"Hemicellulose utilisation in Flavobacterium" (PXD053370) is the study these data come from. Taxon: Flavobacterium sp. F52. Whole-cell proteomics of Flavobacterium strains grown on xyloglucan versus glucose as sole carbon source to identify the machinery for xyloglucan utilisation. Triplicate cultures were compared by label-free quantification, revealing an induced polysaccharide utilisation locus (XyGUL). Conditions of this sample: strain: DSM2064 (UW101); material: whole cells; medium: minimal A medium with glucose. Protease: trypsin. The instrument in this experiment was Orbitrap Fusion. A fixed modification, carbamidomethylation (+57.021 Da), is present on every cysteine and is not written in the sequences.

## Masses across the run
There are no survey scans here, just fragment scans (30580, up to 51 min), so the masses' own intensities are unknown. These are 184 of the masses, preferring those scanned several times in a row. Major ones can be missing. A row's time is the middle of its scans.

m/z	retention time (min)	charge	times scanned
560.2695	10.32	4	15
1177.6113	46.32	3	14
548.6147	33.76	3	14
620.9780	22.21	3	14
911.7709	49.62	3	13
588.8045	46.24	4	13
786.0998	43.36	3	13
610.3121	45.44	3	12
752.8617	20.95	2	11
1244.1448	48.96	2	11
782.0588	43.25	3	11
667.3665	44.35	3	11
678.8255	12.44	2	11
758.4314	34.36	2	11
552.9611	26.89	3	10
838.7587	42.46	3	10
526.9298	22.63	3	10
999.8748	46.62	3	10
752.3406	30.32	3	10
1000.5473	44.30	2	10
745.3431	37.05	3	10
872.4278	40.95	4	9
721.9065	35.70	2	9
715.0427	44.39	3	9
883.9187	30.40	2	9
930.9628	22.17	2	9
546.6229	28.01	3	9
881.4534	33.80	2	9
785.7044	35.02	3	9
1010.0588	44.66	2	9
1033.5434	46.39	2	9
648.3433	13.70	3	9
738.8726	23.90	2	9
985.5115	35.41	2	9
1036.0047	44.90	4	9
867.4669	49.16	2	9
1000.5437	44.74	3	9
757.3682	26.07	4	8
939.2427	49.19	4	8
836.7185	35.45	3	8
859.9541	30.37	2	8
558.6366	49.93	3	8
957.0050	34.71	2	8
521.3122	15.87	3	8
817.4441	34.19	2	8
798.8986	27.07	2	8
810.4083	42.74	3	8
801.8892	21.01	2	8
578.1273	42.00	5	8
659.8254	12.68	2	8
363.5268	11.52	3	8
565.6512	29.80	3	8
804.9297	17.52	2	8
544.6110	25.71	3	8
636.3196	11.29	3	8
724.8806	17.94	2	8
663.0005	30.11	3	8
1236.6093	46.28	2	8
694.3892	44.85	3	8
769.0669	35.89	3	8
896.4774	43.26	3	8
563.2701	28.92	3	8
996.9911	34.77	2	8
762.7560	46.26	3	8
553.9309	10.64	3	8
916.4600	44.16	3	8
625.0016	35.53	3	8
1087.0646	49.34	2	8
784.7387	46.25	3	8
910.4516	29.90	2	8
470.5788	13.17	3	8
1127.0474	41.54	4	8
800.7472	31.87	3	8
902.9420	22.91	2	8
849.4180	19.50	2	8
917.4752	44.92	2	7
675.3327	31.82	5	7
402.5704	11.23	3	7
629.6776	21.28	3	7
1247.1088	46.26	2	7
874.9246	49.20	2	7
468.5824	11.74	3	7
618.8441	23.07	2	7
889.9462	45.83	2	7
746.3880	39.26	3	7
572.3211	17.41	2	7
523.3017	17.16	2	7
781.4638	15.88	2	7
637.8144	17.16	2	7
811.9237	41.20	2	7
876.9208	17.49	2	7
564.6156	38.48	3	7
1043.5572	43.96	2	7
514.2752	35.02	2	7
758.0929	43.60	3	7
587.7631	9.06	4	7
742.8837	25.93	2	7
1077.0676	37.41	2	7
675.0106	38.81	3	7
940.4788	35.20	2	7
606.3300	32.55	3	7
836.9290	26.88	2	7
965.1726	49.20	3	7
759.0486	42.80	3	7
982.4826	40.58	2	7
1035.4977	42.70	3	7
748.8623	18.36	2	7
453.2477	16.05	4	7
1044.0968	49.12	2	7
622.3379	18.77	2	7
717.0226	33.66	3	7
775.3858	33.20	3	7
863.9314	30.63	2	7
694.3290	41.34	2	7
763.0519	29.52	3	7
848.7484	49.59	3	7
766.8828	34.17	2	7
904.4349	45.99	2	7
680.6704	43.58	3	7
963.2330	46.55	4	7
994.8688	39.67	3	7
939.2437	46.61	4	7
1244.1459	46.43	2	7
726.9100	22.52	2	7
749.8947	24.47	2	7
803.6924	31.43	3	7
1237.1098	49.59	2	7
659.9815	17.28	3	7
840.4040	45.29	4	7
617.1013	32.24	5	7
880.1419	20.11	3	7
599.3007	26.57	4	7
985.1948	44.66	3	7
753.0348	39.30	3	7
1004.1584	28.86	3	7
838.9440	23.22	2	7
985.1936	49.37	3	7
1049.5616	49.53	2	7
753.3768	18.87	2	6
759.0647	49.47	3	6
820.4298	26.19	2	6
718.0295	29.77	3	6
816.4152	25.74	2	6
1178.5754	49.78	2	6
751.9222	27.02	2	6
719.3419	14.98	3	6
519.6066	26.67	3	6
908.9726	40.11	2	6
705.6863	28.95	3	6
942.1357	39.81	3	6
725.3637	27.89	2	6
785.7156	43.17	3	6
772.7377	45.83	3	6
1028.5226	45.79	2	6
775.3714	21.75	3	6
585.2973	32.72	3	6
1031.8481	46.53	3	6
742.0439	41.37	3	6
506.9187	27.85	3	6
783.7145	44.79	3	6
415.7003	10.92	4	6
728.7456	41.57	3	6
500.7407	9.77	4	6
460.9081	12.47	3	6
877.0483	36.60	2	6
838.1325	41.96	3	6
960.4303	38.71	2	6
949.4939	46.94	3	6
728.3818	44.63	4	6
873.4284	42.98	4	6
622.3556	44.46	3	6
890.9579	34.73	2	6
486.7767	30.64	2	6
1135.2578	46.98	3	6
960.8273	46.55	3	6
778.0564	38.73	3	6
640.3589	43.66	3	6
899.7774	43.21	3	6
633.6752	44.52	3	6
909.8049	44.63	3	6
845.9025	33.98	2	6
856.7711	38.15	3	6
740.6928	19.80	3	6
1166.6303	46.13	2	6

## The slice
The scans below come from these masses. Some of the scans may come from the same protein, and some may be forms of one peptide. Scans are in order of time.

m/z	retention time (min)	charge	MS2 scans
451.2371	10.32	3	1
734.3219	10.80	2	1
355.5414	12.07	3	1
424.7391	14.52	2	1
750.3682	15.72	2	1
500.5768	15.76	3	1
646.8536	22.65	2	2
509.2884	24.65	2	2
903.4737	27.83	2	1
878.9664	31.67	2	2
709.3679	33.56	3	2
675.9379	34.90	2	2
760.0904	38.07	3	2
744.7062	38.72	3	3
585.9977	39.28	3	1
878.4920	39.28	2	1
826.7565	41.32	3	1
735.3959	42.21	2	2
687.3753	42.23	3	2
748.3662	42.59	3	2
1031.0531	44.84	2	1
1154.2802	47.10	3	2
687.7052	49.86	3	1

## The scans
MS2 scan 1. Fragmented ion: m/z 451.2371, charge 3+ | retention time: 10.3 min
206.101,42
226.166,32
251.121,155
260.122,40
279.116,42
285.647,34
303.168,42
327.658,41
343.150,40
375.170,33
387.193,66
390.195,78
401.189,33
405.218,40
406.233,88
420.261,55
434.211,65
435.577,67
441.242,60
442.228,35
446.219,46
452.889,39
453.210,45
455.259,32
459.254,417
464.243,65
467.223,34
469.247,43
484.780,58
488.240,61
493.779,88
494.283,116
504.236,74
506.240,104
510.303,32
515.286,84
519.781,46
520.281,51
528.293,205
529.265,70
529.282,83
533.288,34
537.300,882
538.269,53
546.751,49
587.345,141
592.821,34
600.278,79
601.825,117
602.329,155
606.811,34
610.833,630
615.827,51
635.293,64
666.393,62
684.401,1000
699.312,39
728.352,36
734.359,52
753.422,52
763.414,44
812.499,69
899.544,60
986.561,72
Sequence: MFSSSKPKPNTK (confidence 0.99)
Peak identities: 459.254 -> y4; 587.345 -> y5 +K; 684.401 -> y6 +P; 812.499 -> y7 +K; 986.561 -> y9 +SS; 493.779 -> y9++; 537.300 -> y10++ +S; 610.833 -> y11++ +F; 279.116 -> b2 +MF; 441.242 -> y4-H2O; 442.228 -> y4-NH3; 666.393 -> y6-H2O; 484.780 -> y9-H2O++; 528.293 -> y10-H2O++; 601.825 -> y11-H2O++; 602.329 -> y11-NH3++; 251.121 -> a2; 390.195 -> internal SSSK

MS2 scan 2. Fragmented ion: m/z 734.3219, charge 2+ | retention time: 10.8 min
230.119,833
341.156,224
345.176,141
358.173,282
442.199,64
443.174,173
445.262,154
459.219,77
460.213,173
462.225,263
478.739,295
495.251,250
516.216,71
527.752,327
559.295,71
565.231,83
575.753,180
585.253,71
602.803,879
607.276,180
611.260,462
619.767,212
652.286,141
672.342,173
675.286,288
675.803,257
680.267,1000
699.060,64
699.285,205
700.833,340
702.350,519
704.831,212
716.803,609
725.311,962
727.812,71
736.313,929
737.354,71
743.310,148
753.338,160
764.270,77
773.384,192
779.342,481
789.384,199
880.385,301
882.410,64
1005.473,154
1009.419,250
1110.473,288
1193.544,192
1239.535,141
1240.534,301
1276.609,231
Sequence: TQQTETVDSDSEK (confidence 0.99)
Peak identities: 680.267 -> y6; 779.342 -> y7 +V; 880.385 -> y8 +T; 1009.419 -> y9 +E; 1110.473 -> y10 +T; 619.767 -> y11++ +Q; 358.173 -> b3 +TQQ; 459.219 -> b4 +T; 345.176 -> y3-H2O; 460.213 -> y4-H2O; 611.260 -> y11-NH3++; 675.286 -> y12-NH3++; 442.199 -> b4-NH3; 725.311 -> parent-H2O++

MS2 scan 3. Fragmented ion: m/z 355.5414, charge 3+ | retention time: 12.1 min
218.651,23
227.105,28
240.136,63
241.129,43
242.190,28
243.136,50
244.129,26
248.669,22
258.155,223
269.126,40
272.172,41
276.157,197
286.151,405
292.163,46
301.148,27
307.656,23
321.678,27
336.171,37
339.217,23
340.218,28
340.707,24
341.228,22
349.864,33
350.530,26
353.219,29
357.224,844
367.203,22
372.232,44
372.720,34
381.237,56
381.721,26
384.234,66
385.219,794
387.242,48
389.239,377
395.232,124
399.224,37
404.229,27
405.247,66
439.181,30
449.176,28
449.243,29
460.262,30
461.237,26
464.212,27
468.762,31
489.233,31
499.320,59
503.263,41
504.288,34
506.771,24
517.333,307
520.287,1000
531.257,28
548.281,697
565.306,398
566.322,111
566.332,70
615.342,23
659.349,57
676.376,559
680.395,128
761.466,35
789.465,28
Sequence: REVYKLEK (confidence 0.99)
Peak identities: 276.157 -> y2 +EK; 389.239 -> y3 +L; 517.333 -> y4 +K; 680.395 -> y5 +Y; 340.707 -> y5++; 286.151 -> b2 +RE; 385.219 -> b3 +V; 548.281 -> b4 +Y; 676.376 -> b5 +K; 789.465 -> b6 +L; 395.232 -> b6++; 499.320 -> y4-H2O; 381.721 -> y6-NH3++; 269.126 -> b2-NH3; 367.203 -> b3-H2O; 531.257 -> b4-NH3; 659.349 -> b5-NH3; 258.155 -> a2; 357.224 -> a3; 520.287 -> a4; 761.466 -> a6; 349.864 -> parent-NH3+++; 292.163 -> internal YK; 405.247 -> internal YKL

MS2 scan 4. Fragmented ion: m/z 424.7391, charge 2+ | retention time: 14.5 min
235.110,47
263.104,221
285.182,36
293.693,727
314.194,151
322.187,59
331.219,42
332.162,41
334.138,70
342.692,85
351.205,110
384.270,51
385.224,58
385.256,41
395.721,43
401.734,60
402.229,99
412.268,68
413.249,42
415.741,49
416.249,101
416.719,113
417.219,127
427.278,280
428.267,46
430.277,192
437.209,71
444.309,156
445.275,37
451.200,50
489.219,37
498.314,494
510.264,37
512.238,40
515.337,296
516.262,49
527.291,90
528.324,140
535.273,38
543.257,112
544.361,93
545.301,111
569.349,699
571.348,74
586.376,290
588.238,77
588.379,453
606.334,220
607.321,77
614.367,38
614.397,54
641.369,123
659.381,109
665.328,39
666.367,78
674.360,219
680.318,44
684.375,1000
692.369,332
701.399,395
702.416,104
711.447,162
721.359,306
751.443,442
Sequence: FDAALRR (confidence 0.99)
Source protein: Acyl-CoA hydrolase (BB050_01620, A0A1G5C2T4, Flavobacterium anhuiense)
Peak identities: 331.219 -> y2 +RR; 444.309 -> y3 +L; 515.337 -> y4 +A; 586.376 -> y5 +A; 293.693 -> y5++; 701.399 -> y6 +D; 351.205 -> y6++; 263.104 -> b2 +FD; 334.138 -> b3 +A; 674.360 -> b6 +ALR; 314.194 -> y2-NH3; 427.278 -> y3-NH3; 498.314 -> y4-NH3; 569.349 -> y5-NH3; 285.182 -> y5-NH3++; 684.375 -> y6-NH3; 342.692 -> y6-NH3++; 235.110 -> a2; 415.741 -> parent-H2O++; 412.268 -> internal AALR

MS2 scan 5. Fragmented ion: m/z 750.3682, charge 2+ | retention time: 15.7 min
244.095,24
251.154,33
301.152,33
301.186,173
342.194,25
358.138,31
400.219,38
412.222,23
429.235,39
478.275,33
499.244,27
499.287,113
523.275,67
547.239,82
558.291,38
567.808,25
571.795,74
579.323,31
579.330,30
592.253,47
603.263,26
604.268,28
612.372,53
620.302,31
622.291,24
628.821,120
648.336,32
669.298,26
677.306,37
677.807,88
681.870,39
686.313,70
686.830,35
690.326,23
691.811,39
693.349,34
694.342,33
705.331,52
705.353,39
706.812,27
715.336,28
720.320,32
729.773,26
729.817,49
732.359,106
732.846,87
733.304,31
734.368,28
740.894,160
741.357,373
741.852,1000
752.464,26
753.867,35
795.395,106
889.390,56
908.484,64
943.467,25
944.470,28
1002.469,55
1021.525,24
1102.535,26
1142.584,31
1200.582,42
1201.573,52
Sequence: QDNPHLTDRFEK (confidence 0.90)
Peak identities: 579.323 -> y4; 694.342 -> y5 +D; 795.395 -> y6 +T; 908.484 -> y7 +L; 523.275 -> y8++ +H; 1142.584 -> y9 +P; 571.795 -> y9++; 628.821 -> y10++ +N; 244.095 -> b2 +QD; 358.138 -> b3 +N; 592.253 -> b5 +PH; 705.331 -> b6 +L; 677.306 -> b11++; 620.302 -> y10-NH3++; 604.268 -> b10-NH3++; 741.357 -> parent-H2O++; 741.852 -> parent-NH3++

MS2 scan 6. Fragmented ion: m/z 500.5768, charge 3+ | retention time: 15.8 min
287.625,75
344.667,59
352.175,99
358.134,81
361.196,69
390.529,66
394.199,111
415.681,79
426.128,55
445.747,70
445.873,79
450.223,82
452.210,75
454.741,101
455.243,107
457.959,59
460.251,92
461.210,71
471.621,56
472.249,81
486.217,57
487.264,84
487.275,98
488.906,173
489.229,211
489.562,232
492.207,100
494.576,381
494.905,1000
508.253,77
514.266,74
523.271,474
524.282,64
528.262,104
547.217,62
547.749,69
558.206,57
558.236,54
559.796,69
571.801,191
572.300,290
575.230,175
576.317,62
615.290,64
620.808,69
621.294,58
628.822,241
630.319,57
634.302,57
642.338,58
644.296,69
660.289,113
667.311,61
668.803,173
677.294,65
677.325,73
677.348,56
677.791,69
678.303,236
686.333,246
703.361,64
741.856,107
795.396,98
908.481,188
Same neutral mass as scan 5, in a different charge state and at about the same time. Shared peaks include scan 5's b3, y6, y7, y8++, y9++ and y10++.
Sequence: QDNPHLTDRFEK (confidence 0.99)
Peak identities: 795.396 -> y6; 908.481 -> y7 +L; 454.741 -> y7++; 523.271 -> y8++ +H; 571.801 -> y9++ +P; 628.822 -> y10++ +N; 686.333 -> y11++ +D; 358.134 -> b3 +QDN; 461.210 -> b8++; 514.266 -> y8-H2O++; 287.625 -> b5-H2O++; 668.803 -> b11-NH3++; 494.576 -> parent-H2O+++; 494.905 -> parent-NH3+++; 455.243 -> y7++ 13C

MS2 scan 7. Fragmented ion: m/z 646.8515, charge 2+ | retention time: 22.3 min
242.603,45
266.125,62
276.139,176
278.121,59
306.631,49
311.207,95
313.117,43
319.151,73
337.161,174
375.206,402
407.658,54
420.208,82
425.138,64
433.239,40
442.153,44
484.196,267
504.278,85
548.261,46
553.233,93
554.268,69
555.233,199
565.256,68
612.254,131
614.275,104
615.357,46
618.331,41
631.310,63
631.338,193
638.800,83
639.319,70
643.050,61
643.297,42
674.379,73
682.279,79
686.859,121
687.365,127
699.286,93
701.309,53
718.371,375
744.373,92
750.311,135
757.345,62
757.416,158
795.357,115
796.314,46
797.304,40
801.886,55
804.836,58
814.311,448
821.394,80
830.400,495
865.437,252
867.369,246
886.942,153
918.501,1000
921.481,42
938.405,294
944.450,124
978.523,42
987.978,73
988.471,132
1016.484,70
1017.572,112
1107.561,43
Sequence: M[Oxidation]KVPFGIAQTGK (confidence 0.90)
Source protein: Glycine--tRNA ligase (glyQS, A0A444W125, Flavobacterium anhuiense)
Peak identities: 433.239 -> y4; 504.278 -> y5 +A; 674.379 -> y7 +GI; 918.501 -> y9 +PF; 1017.572 -> y10 +V; 276.139 -> b2 +M[Oxidation]K; 375.206 -> b3 +V; 311.207 -> b3-CH4SO

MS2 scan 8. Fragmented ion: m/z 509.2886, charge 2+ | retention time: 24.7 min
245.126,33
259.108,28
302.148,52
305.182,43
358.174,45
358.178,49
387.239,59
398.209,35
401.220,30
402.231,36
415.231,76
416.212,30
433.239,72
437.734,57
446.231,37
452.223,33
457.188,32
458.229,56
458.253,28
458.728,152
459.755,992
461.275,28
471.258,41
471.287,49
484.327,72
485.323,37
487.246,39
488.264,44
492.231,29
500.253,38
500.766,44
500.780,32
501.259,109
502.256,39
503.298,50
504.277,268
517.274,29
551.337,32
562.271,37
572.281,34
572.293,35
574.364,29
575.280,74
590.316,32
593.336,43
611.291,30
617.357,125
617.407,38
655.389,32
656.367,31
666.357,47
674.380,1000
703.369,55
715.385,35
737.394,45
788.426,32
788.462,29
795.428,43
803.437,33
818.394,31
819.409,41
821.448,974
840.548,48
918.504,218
Compared with scan 7, the neutral mass is about 275.13 Da lighter. Shared peaks include that scan's y4, y5, y7 and y9.
Sequence: VPFGIAQTGK (confidence 0.99)
Source protein: Glycine--tRNA ligase (glyQS, A0A444W125, Flavobacterium anhuiense)
Peak identities: 305.182 -> y3 +TGK; 433.239 -> y4 +Q; 504.277 -> y5 +A; 617.357 -> y6 +I; 674.380 -> y7 +G; 821.448 -> y8 +F; 918.504 -> y9 +P; 459.755 -> y9++; 401.220 -> b4; 415.231 -> y4-H2O; 416.212 -> y4-NH3; 487.246 -> y5-NH3; 656.367 -> y7-H2O; 803.437 -> y8-H2O; 500.780 -> parent-NH3++; 245.126 -> internal PF; 302.148 -> internal PFG; 358.174 -> internal AQTG

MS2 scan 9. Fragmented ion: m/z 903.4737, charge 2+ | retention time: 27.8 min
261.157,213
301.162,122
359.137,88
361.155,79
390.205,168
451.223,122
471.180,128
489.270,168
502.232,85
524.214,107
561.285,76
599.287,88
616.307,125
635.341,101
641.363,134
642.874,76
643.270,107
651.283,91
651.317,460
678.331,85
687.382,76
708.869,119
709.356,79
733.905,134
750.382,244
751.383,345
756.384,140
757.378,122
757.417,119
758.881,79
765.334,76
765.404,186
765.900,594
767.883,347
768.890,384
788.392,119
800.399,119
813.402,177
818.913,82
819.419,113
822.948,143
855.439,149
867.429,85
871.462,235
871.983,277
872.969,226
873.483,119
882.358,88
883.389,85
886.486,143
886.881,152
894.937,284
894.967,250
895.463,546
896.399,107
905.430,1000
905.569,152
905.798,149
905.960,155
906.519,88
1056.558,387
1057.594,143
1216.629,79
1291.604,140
Sequence: YILM[Oxidation]NVPNDKIDAVGK (confidence 0.90)
Peak identities: 489.270 -> y5; 1056.558 -> y10; 635.341 -> y12++ +NV; 708.869 -> y13++ +M[Oxidation]; 765.404 -> y14++ +L; 651.317 -> b5; 750.382 -> b6 +V; 756.384 -> y14-H2O++; 894.967 -> parent-NH3++

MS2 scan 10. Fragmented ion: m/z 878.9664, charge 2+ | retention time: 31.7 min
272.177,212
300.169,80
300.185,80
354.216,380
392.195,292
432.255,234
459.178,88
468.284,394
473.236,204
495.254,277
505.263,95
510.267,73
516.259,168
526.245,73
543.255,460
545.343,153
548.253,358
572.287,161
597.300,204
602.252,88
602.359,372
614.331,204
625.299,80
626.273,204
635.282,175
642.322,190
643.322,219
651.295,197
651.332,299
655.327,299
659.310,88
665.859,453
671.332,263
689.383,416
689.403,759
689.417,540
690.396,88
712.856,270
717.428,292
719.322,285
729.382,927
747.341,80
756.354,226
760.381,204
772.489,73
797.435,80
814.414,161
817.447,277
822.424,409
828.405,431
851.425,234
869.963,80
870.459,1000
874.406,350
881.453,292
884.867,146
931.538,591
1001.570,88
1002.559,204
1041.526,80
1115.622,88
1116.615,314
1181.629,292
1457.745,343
Sequence: LWENVNALQSGLKER (confidence 0.99)
Peak identities: 432.255 -> y3 +KER; 545.343 -> y4 +L; 602.359 -> y5 +G; 689.403 -> y6 +S; 817.447 -> y7 +Q; 1001.570 -> y9 +AL; 1115.622 -> y10 +N; 1457.745 -> y13 +ENV; 729.382 -> y13++; 822.424 -> y14++ +W; 300.169 -> b2 +LW; 543.255 -> b4 +EN; 642.322 -> b5 +V; 756.354 -> b6 +N; 625.299 -> b5-NH3; 272.177 -> a2; 614.331 -> a5; 869.963 -> parent-H2O++; 870.459 -> parent-NH3++

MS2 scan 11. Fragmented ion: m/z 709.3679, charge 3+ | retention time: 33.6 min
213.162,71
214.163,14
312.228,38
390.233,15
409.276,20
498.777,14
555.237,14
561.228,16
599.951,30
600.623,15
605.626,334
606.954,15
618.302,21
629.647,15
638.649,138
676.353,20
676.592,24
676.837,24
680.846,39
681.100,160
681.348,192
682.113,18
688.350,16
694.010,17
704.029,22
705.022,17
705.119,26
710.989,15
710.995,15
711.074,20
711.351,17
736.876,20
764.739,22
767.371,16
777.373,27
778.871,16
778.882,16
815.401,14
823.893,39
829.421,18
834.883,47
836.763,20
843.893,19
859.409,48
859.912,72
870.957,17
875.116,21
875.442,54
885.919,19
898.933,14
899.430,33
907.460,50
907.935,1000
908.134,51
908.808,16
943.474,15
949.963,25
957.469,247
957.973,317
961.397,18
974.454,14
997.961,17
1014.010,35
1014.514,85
Sequence: VLVPANYDREDFIFGKDK (confidence 0.90)
Peak identities: 390.233 -> y3 +KDK; 823.893 -> y13++; 859.409 -> y14++ +A; 907.935 -> y15++ +P; 605.626 -> y15+++; 957.469 -> y16++ +V; 638.649 -> y16+++; 1014.010 -> y17++ +L; 312.228 -> b3 +VLV; 409.276 -> b4 +P; 898.933 -> y15-H2O++; 899.430 -> y15-NH3++; 561.228 -> internal PANYD; 859.912 -> y14++ 13C; 957.973 -> y16++ 13C

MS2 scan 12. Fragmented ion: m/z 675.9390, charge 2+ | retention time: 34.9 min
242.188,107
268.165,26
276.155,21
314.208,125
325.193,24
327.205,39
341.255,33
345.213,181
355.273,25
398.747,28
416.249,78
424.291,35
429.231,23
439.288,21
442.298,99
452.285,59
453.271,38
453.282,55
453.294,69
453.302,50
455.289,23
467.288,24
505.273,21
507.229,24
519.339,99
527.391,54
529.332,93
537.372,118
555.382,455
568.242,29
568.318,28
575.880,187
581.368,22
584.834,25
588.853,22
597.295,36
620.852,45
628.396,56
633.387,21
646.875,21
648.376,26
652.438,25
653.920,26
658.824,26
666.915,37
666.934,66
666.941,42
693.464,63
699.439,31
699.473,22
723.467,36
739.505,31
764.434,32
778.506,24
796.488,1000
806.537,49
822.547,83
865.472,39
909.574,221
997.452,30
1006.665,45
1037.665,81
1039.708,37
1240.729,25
Sequence: TVLKLPAVLAPTK (confidence 0.99)
Source protein: Glycine--tRNA ligase (glyQS, A0A444W125, Flavobacterium anhuiense)
Peak identities: 345.213 -> y3 +PTK; 416.249 -> y4 +A; 529.332 -> y5 +L; 628.396 -> y6 +V; 699.439 -> y7 +A; 796.488 -> y8 +P; 398.747 -> y8++; 909.574 -> y9 +L; 455.289 -> y9++; 1037.665 -> y10 +K; 519.339 -> y10++; 575.880 -> y11++ +L; 314.208 -> b3 +TVL; 442.298 -> b4 +K; 555.382 -> b5 +L; 652.438 -> b6 +P; 723.467 -> b7 +A; 822.547 -> b8 +V; 1006.665 -> b10 +LA; 327.205 -> y3-H2O; 424.291 -> b4-H2O; 537.372 -> b5-H2O; 527.391 -> a5; 666.934 -> parent-H2O++; 242.188 -> internal LK; 268.165 -> internal PAV; 341.255 -> internal VLK; 452.285 -> internal PAVLA

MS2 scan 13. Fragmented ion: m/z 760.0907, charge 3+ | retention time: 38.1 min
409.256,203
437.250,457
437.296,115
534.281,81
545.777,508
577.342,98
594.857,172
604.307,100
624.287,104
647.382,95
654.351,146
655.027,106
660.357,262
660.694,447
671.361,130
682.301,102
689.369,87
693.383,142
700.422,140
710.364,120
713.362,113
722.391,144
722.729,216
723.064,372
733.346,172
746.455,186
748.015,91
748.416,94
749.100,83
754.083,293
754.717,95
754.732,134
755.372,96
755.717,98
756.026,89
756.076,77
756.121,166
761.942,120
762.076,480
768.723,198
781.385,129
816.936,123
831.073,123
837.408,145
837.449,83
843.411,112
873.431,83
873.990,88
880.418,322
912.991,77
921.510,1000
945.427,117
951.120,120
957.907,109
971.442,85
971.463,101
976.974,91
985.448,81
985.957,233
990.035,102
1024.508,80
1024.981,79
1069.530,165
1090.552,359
Sequence: ISVHPIVLGSGKPLFENLSDR (confidence 0.90)
Peak identities: 604.307 -> y5; 733.346 -> y6 +E; 880.418 -> y7 +F; 1090.552 -> y9 +PL; 545.777 -> y9++; 710.364 -> y13++; 921.510 -> y17++; 990.035 -> y18++ +H; 660.357 -> y18+++; 693.383 -> y19+++ +V; 722.391 -> y20+++ +S; 437.250 -> b4; 647.382 -> b6 +PI; 746.455 -> b7 +V; 594.857 -> b12++; 912.991 -> y17-NH3++; 409.256 -> a4; 754.083 -> parent-H2O+++; 660.694 -> y18+++ 13C; 722.729 -> y20+++ 13C; 723.064 -> y20+++ 13C2

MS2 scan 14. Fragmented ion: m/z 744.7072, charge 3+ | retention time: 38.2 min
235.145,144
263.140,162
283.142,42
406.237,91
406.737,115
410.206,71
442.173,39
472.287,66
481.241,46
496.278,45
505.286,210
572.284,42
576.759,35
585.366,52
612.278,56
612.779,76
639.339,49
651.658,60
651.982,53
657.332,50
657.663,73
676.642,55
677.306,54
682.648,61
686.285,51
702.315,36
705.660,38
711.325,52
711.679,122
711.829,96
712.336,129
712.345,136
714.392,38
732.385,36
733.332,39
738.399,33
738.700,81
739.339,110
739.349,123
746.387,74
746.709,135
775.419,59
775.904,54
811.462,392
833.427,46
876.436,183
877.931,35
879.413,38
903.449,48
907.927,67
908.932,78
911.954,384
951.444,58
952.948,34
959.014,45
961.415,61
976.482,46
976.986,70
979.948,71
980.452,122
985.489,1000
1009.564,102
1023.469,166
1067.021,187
Sequence: VYFASDQHFGAPTPELSLPR (confidence 0.99)
Peak identities: 472.287 -> y4; 585.366 -> y5 +L; 811.462 -> y7 +PE; 406.237 -> y7++; 1009.564 -> y9 +PT; 505.286 -> y9++; 876.436 -> y16++; 911.954 -> y17++ +A; 985.489 -> y18++ +F; 657.332 -> y18+++; 1067.021 -> y19++ +Y; 711.679 -> y19+++; 263.140 -> b2 +VY; 410.206 -> b3 +F; 481.241 -> b4 +A; 576.759 -> b10++; 612.278 -> b11++ +A; 711.325 -> b13++ +PT; 496.278 -> y9-H2O++; 903.449 -> y17-NH3++; 976.482 -> y18-H2O++; 702.315 -> b13-H2O++; 235.145 -> a2; 738.700 -> parent-H2O+++; 612.779 -> b11++ 13C; 657.663 -> y18+++ 13C; 976.986 -> y18-H2O++ 13C

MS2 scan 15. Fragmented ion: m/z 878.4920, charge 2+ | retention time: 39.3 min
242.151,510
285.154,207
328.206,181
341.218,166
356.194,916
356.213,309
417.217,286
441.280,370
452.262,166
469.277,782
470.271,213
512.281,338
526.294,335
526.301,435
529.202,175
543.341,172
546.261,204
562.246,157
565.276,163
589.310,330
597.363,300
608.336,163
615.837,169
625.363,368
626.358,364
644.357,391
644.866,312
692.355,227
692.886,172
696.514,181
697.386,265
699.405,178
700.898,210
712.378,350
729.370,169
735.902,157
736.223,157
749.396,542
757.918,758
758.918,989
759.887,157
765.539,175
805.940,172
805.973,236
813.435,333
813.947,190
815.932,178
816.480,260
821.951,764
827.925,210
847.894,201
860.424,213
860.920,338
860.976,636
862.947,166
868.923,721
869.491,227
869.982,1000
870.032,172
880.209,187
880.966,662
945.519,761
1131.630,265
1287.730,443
Sequence: IQNLGVSVEKVEEALK (confidence 0.99)
Peak identities: 589.310 -> y5; 816.480 -> y7 +KV; 945.519 -> y8 +E; 1131.630 -> y10 +SV; 1287.730 -> y12 +GV; 644.357 -> y12++; 700.898 -> y13++ +L; 757.918 -> y14++ +N; 821.951 -> y15++ +Q; 242.151 -> b2 +IQ; 356.194 -> b3 +N; 469.277 -> b4 +L; 526.301 -> b5 +G; 625.363 -> b6 +V; 813.435 -> y15-NH3++; 608.336 -> b6-NH3; 526.294 -> b10-NH3++; 441.280 -> a4; 869.491 -> parent-H2O++; 869.982 -> parent-NH3++; 285.154 -> internal NLG

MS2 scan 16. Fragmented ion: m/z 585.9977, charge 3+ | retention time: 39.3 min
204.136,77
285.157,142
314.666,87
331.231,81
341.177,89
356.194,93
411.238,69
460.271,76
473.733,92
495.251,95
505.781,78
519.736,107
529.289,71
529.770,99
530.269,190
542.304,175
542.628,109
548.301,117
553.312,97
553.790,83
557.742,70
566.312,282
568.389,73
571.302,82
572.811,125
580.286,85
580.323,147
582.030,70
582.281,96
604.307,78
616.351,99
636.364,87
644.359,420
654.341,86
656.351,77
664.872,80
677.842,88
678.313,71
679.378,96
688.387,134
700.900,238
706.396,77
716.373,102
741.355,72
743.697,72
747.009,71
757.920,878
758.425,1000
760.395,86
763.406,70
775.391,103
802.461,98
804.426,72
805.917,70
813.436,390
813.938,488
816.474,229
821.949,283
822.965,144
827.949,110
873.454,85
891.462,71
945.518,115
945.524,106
Same neutral mass as scan 15, in a different charge state and at about the same time. Shared peaks include scan 15's b3, y7, y8, y12++, y13++, y14++ and y15++.
Sequence: IQNLGVSVEKVEEALK (confidence 0.99)
Peak identities: 331.231 -> y3 +ALK; 460.271 -> y4 +E; 688.387 -> y6 +VE; 816.474 -> y7 +K; 945.524 -> y8 +E; 566.312 -> y10++ +SV; 644.359 -> y12++ +GV; 700.900 -> y13++ +L; 757.920 -> y14++ +N; 821.949 -> y15++ +Q; 548.301 -> y15+++; 356.194 -> b3 +IQN; 571.302 -> y5-H2O; 813.436 -> y15-NH3++; 580.323 -> parent-NH3+++; 758.425 -> y14++ 13C; 813.938 -> y15-NH3++ 13C

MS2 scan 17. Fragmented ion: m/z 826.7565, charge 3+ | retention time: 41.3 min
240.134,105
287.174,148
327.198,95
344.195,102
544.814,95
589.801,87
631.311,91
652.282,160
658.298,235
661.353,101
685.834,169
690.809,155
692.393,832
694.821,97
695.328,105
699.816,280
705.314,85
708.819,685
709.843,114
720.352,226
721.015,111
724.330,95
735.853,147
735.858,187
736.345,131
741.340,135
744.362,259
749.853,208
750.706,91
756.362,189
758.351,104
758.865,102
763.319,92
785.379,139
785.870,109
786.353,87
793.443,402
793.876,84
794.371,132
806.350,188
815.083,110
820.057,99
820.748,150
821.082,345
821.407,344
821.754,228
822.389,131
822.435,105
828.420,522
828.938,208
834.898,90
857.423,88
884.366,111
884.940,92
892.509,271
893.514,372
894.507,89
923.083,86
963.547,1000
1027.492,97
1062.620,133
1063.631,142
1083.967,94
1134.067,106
Sequence: EKSFLDYGFNNTVAVTPSLTFK (confidence 0.90)
Peak identities: 692.393 -> y6; 793.443 -> y7 +T; 892.509 -> y8 +V; 963.547 -> y9 +A; 1062.620 -> y10 +V; 720.352 -> b6; 658.298 -> b11++; 708.819 -> b12++ +T; 758.351 -> b13++ +V; 793.876 -> b14++ +A; 240.134 -> b2-H2O; 699.816 -> b12-H2O++; 749.853 -> b13-NH3++; 834.898 -> b15-NH3++; 884.940 -> b16-H2O++; 820.748 -> parent-H2O+++; 821.082 -> parent-NH3+++; 794.371 -> b14++ 13C; 1063.631 -> y10 13C

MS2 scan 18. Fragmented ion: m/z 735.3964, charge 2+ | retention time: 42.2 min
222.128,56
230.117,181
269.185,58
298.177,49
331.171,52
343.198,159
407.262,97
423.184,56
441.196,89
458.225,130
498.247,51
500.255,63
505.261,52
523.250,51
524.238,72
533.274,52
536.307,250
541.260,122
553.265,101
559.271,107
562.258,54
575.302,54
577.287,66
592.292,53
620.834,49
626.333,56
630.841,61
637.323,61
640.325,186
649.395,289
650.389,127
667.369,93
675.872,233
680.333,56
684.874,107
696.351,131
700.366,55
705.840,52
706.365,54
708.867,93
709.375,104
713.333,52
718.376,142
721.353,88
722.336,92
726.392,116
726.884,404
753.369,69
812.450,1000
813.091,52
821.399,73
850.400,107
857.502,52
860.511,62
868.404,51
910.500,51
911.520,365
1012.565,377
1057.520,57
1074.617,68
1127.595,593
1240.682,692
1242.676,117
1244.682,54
Sequence: TQLDTVYIEFLK (confidence 0.99)
Peak identities: 407.262 -> y3 +FLK; 536.307 -> y4 +E; 649.395 -> y5 +I; 812.450 -> y6 +Y; 911.520 -> y7 +V; 1012.565 -> y8 +T; 1127.595 -> y9 +D; 1240.682 -> y10 +L; 620.834 -> y10++; 684.874 -> y11++ +Q; 230.117 -> b2 +TQ; 343.198 -> b3 +L; 458.225 -> b4 +D; 559.271 -> b5 +T; 821.399 -> b7 +VY; 675.872 -> y11-H2O++; 441.196 -> b4-NH3; 541.260 -> b5-H2O; 640.325 -> b6-H2O; 726.392 -> parent-H2O++; 726.884 -> parent-NH3++; 505.261 -> internal VYIE; 553.265 -> internal YIEF

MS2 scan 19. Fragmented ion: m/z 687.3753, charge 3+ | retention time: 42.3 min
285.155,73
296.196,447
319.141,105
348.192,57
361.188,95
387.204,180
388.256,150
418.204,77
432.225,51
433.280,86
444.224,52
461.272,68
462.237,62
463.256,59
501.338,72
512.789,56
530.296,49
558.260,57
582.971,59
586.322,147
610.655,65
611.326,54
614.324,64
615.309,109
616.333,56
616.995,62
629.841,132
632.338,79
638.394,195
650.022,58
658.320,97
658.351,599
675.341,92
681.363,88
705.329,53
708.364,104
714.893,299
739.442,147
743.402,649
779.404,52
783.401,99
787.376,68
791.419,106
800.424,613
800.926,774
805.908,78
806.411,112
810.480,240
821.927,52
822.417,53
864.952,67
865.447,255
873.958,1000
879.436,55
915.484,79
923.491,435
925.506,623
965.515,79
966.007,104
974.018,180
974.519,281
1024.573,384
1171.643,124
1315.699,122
Sequence: ITVFNGLGSFVDATHIAVAK (confidence 0.99)
Peak identities: 388.256 -> y4; 501.338 -> y5 +I; 638.394 -> y6 +H; 739.442 -> y7 +T; 810.480 -> y8 +A; 925.506 -> y9 +D; 463.256 -> y9++; 1024.573 -> y10 +V; 512.789 -> y10++; 1171.643 -> y11 +F; 586.322 -> y11++; 629.841 -> y12++ +S; 1315.699 -> y13 +G; 658.351 -> y13++; 714.893 -> y14++ +L; 743.402 -> y15++ +G; 800.424 -> y16++ +N; 873.958 -> y17++ +F; 582.971 -> y17+++; 923.491 -> y18++ +V; 974.018 -> y19++ +T; 461.272 -> b4; 632.338 -> b6 +NG; 791.419 -> y16-H2O++; 864.952 -> y17-H2O++; 865.447 -> y17-NH3++; 296.196 -> b3-H2O; 614.324 -> b6-H2O; 615.309 -> b6-NH3; 433.280 -> a4; 285.155 -> internal NGL; 319.141 -> internal FNG; 348.192 -> internal TVF; 361.188 -> internal VFN; 418.204 -> internal VFNG; 432.225 -> internal FNGL; 800.926 -> y16++ 13C; 974.519 -> y19++ 13C

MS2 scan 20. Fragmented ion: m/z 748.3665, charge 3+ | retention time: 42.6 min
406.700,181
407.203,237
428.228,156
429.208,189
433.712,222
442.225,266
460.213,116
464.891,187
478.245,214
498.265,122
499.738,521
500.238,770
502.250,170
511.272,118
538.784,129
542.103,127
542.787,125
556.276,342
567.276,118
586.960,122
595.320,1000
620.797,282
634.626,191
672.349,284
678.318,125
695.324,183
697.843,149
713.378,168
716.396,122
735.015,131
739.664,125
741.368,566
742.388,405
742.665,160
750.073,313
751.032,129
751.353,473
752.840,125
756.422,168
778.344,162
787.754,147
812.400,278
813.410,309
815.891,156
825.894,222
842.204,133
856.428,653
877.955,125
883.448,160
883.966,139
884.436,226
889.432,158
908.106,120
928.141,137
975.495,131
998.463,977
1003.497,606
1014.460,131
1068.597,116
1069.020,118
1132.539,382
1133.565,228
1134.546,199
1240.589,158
Sequence: LAHYANAAADIEFNFPFGFK (confidence 0.99)
Source protein: Glycine--tRNA ligase (glyQS, A0A444W125, Flavobacterium anhuiense)
Peak identities: 498.265 -> y4; 595.320 -> y5 +P; 742.388 -> y6 +F; 856.428 -> y7 +N; 1003.497 -> y8 +F; 502.250 -> y8++; 1132.539 -> y9 +E; 741.368 -> b7; 812.400 -> b8 +A; 406.700 -> b8++; 442.225 -> b9++ +A; 998.463 -> b10 +D; 499.738 -> b10++; 556.276 -> b11++ +I; 1240.589 -> b12 +E; 620.797 -> b12++; 751.353 -> b14++ +FN; 433.712 -> b9-NH3++

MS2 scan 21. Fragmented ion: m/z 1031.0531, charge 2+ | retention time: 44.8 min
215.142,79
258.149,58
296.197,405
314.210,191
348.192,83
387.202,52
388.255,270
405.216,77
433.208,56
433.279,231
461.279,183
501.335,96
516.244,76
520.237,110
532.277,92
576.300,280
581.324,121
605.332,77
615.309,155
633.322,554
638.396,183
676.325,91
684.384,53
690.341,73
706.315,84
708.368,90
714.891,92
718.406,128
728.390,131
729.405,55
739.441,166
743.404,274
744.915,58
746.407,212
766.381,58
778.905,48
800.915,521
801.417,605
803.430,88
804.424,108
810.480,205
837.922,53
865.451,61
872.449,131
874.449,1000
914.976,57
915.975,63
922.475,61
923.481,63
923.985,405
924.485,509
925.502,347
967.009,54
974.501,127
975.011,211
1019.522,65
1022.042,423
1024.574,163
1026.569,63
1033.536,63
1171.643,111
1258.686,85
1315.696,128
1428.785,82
Relative to scan 19, this peptide measures about 0.99 Da heavier. The peaks in common include scan 19's y7, y8, y9, y10, y11, y13, y14++ and y15++. Shifted by that mass, divided by the ion's charge: that scan's b6 to 633.322, y16++ to 800.915, y17++ to 874.449, y18++ to 923.985, y19++ to 974.501.
Sequence: ITVFN[Deamidated]GLGSFVDATHIAVAK (confidence 0.99)
Peak identities: 388.255 -> y4; 501.335 -> y5 +I; 638.396 -> y6 +H; 739.441 -> y7 +T; 810.480 -> y8 +A; 925.502 -> y9 +D; 1024.574 -> y10 +V; 1171.643 -> y11 +F; 1258.686 -> y12 +S; 1315.696 -> y13 +G; 1428.785 -> y14 +L; 714.891 -> y14++; 743.404 -> y15++ +G; 800.915 -> y16++ +N[Deamidated]; 874.449 -> y17++ +F; 923.985 -> y18++ +V; 974.501 -> y19++ +T; 215.142 -> b2 +IT; 314.210 -> b3 +V; 461.279 -> b4 +F; 576.300 -> b5 +N[Deamidated]; 633.322 -> b6 +G; 746.407 -> b7 +L; 803.430 -> b8 +G; 922.475 -> b18++; 865.451 -> y17-H2O++; 914.976 -> y18-H2O++; 296.197 -> b3-H2O; 615.309 -> b6-H2O; 728.390 -> b7-H2O; 872.449 -> b9-H2O; 1019.522 -> b10-H2O; 433.279 -> a4; 718.406 -> a7; 1022.042 -> parent-H2O++; 348.192 -> internal TVF; 433.208 -> internal FN[Deamidated]GL; 801.417 -> y16++ 13C; 924.485 -> y18++ 13C

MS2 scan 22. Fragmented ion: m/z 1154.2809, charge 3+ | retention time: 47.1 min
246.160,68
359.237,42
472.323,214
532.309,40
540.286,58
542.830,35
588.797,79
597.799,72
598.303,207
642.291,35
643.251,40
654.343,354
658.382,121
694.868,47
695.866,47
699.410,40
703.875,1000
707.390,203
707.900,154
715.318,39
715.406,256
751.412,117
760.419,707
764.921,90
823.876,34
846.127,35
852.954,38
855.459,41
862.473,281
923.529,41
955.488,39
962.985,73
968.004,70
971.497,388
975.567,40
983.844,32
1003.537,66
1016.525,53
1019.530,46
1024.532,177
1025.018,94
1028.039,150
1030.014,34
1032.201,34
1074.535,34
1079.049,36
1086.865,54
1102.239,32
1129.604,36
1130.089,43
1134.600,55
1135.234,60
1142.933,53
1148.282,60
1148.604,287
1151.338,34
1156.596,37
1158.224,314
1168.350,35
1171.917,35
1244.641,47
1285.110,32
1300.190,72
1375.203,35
Sequence: HPSESLTILTDLVLPSETNPLNNLFGGELLAR (confidence 0.85)
Source protein: Acyl-CoA hydrolase (BB050_01620, A0A1G5C2T4, Flavobacterium anhuiense)
Peak identities: 246.160 -> y2 +AR; 359.237 -> y3 +L; 472.323 -> y4 +L; 658.382 -> y6 +GE; 715.406 -> y7 +G; 862.473 -> y8 +F; 975.567 -> y9 +L; 707.390 -> y13++; 971.497 -> y18++; 1028.039 -> y19++ +L; 540.286 -> b10++; 597.799 -> b11++ +D; 654.343 -> b12++ +L; 703.875 -> b13++ +V; 760.419 -> b14++ +L; 1024.532 -> b19++; 1129.604 -> b21++ +PL; 1300.190 -> b24++ +NNL; 962.985 -> y18-NH3++; 1019.530 -> y19-NH3++; 588.797 -> b11-H2O++; 694.868 -> b13-H2O++; 751.412 -> b14-H2O++; 1148.282 -> parent-H2O+++; 1148.604 -> parent-NH3+++

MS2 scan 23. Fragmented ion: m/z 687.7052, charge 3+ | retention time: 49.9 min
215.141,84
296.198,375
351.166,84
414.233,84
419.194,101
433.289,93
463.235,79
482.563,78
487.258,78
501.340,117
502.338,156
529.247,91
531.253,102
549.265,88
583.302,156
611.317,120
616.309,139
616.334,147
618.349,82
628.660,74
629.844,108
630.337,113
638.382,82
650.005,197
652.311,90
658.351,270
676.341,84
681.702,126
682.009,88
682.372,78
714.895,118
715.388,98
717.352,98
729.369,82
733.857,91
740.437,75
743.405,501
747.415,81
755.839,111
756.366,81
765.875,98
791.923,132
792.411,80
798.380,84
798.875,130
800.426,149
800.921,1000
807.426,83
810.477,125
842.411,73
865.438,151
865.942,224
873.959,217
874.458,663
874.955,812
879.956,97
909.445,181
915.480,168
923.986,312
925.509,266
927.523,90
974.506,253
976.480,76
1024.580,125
Same neutral mass as scan 21, in a different charge state, but 5 min later. The peaks in common include scan 21's y9, y10, y14++, y15++, y16++, y17++, y18++ and y19++.
Sequence: ITVFN[Deamidated]GLGSFVDATHIAVAK (confidence 0.98)
Peak identities: 501.340 -> y5; 810.477 -> y8 +ATH; 925.509 -> y9 +D; 1024.580 -> y10 +V; 629.844 -> y12++ +SF; 658.351 -> y13++ +G; 714.895 -> y14++ +L; 743.405 -> y15++ +G; 800.921 -> y16++ +N[Deamidated]; 874.458 -> y17++ +F; 583.302 -> y17+++; 923.986 -> y18++ +V; 974.506 -> y19++ +T; 215.141 -> b2 +IT; 791.923 -> y16-H2O++; 792.411 -> y16-NH3++; 865.438 -> y17-H2O++; 865.942 -> y17-NH3++; 915.480 -> y18-NH3++; 296.198 -> b3-H2O; 681.702 -> parent-H2O+++; 419.194 -> internal VFN[Deamidated]G; 874.955 -> y17++ 13C

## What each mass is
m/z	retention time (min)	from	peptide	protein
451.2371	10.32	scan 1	MFSSSKPKPNTK	-
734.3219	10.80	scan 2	TQQTETVDSDSEK	-
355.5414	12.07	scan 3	REVYKLEK	-
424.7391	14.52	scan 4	FDAALRR	Acyl-CoA hydrolase (A0A1G5C2T4)
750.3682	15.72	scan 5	QDNPHLTDRFEK	-
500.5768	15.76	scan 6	QDNPHLTDRFEK	-
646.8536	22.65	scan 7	M[Oxidation]KVPFGIAQTGK	glyQS
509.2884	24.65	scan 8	VPFGIAQTGK	glyQS
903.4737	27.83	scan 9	YILM[Oxidation]NVPNDKIDAVGK	-
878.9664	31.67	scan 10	LWENVNALQSGLKER	-
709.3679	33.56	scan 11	VLVPANYDREDFIFGKDK	-
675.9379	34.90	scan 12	TVLKLPAVLAPTK	glyQS
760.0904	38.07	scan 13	ISVHPIVLGSGKPLFENLSDR	-
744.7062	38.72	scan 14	VYFASDQHFGAPTPELSLPR	-
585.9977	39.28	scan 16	IQNLGVSVEKVEEALK	-
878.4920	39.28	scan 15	IQNLGVSVEKVEEALK	-
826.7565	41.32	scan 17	EKSFLDYGFNNTVAVTPSLTFK	-
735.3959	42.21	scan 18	TQLDTVYIEFLK	-
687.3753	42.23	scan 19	ITVFNGLGSFVDATHIAVAK	-
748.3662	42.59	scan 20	LAHYANAAADIEFNFPFGFK	glyQS
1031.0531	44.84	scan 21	ITVFN[Deamidated]GLGSFVDATHIAVAK	-
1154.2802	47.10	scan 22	HPSESLTILTDLVLPSETNPLNNLFGGELLAR	Acyl-CoA hydrolase (A0A1G5C2T4)
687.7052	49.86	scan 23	ITVFN[Deamidated]GLGSFVDATHIAVAK	-

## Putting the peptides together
- Scans 4 and 22: 2 peptides of Acyl-CoA hydrolase (BB050_01620, A0A1G5C2T4, Flavobacterium anhuiense). These scans cover residues 5-36 and 139-145 of its 169 residues.
- Scans 7, 8, 12 and 20: 4 peptides of Glycine--tRNA ligase (glyQS, A0A444W125, Flavobacterium anhuiense). These scans cover residues 236-247, 312-331 and 401-413 of its 513 residues.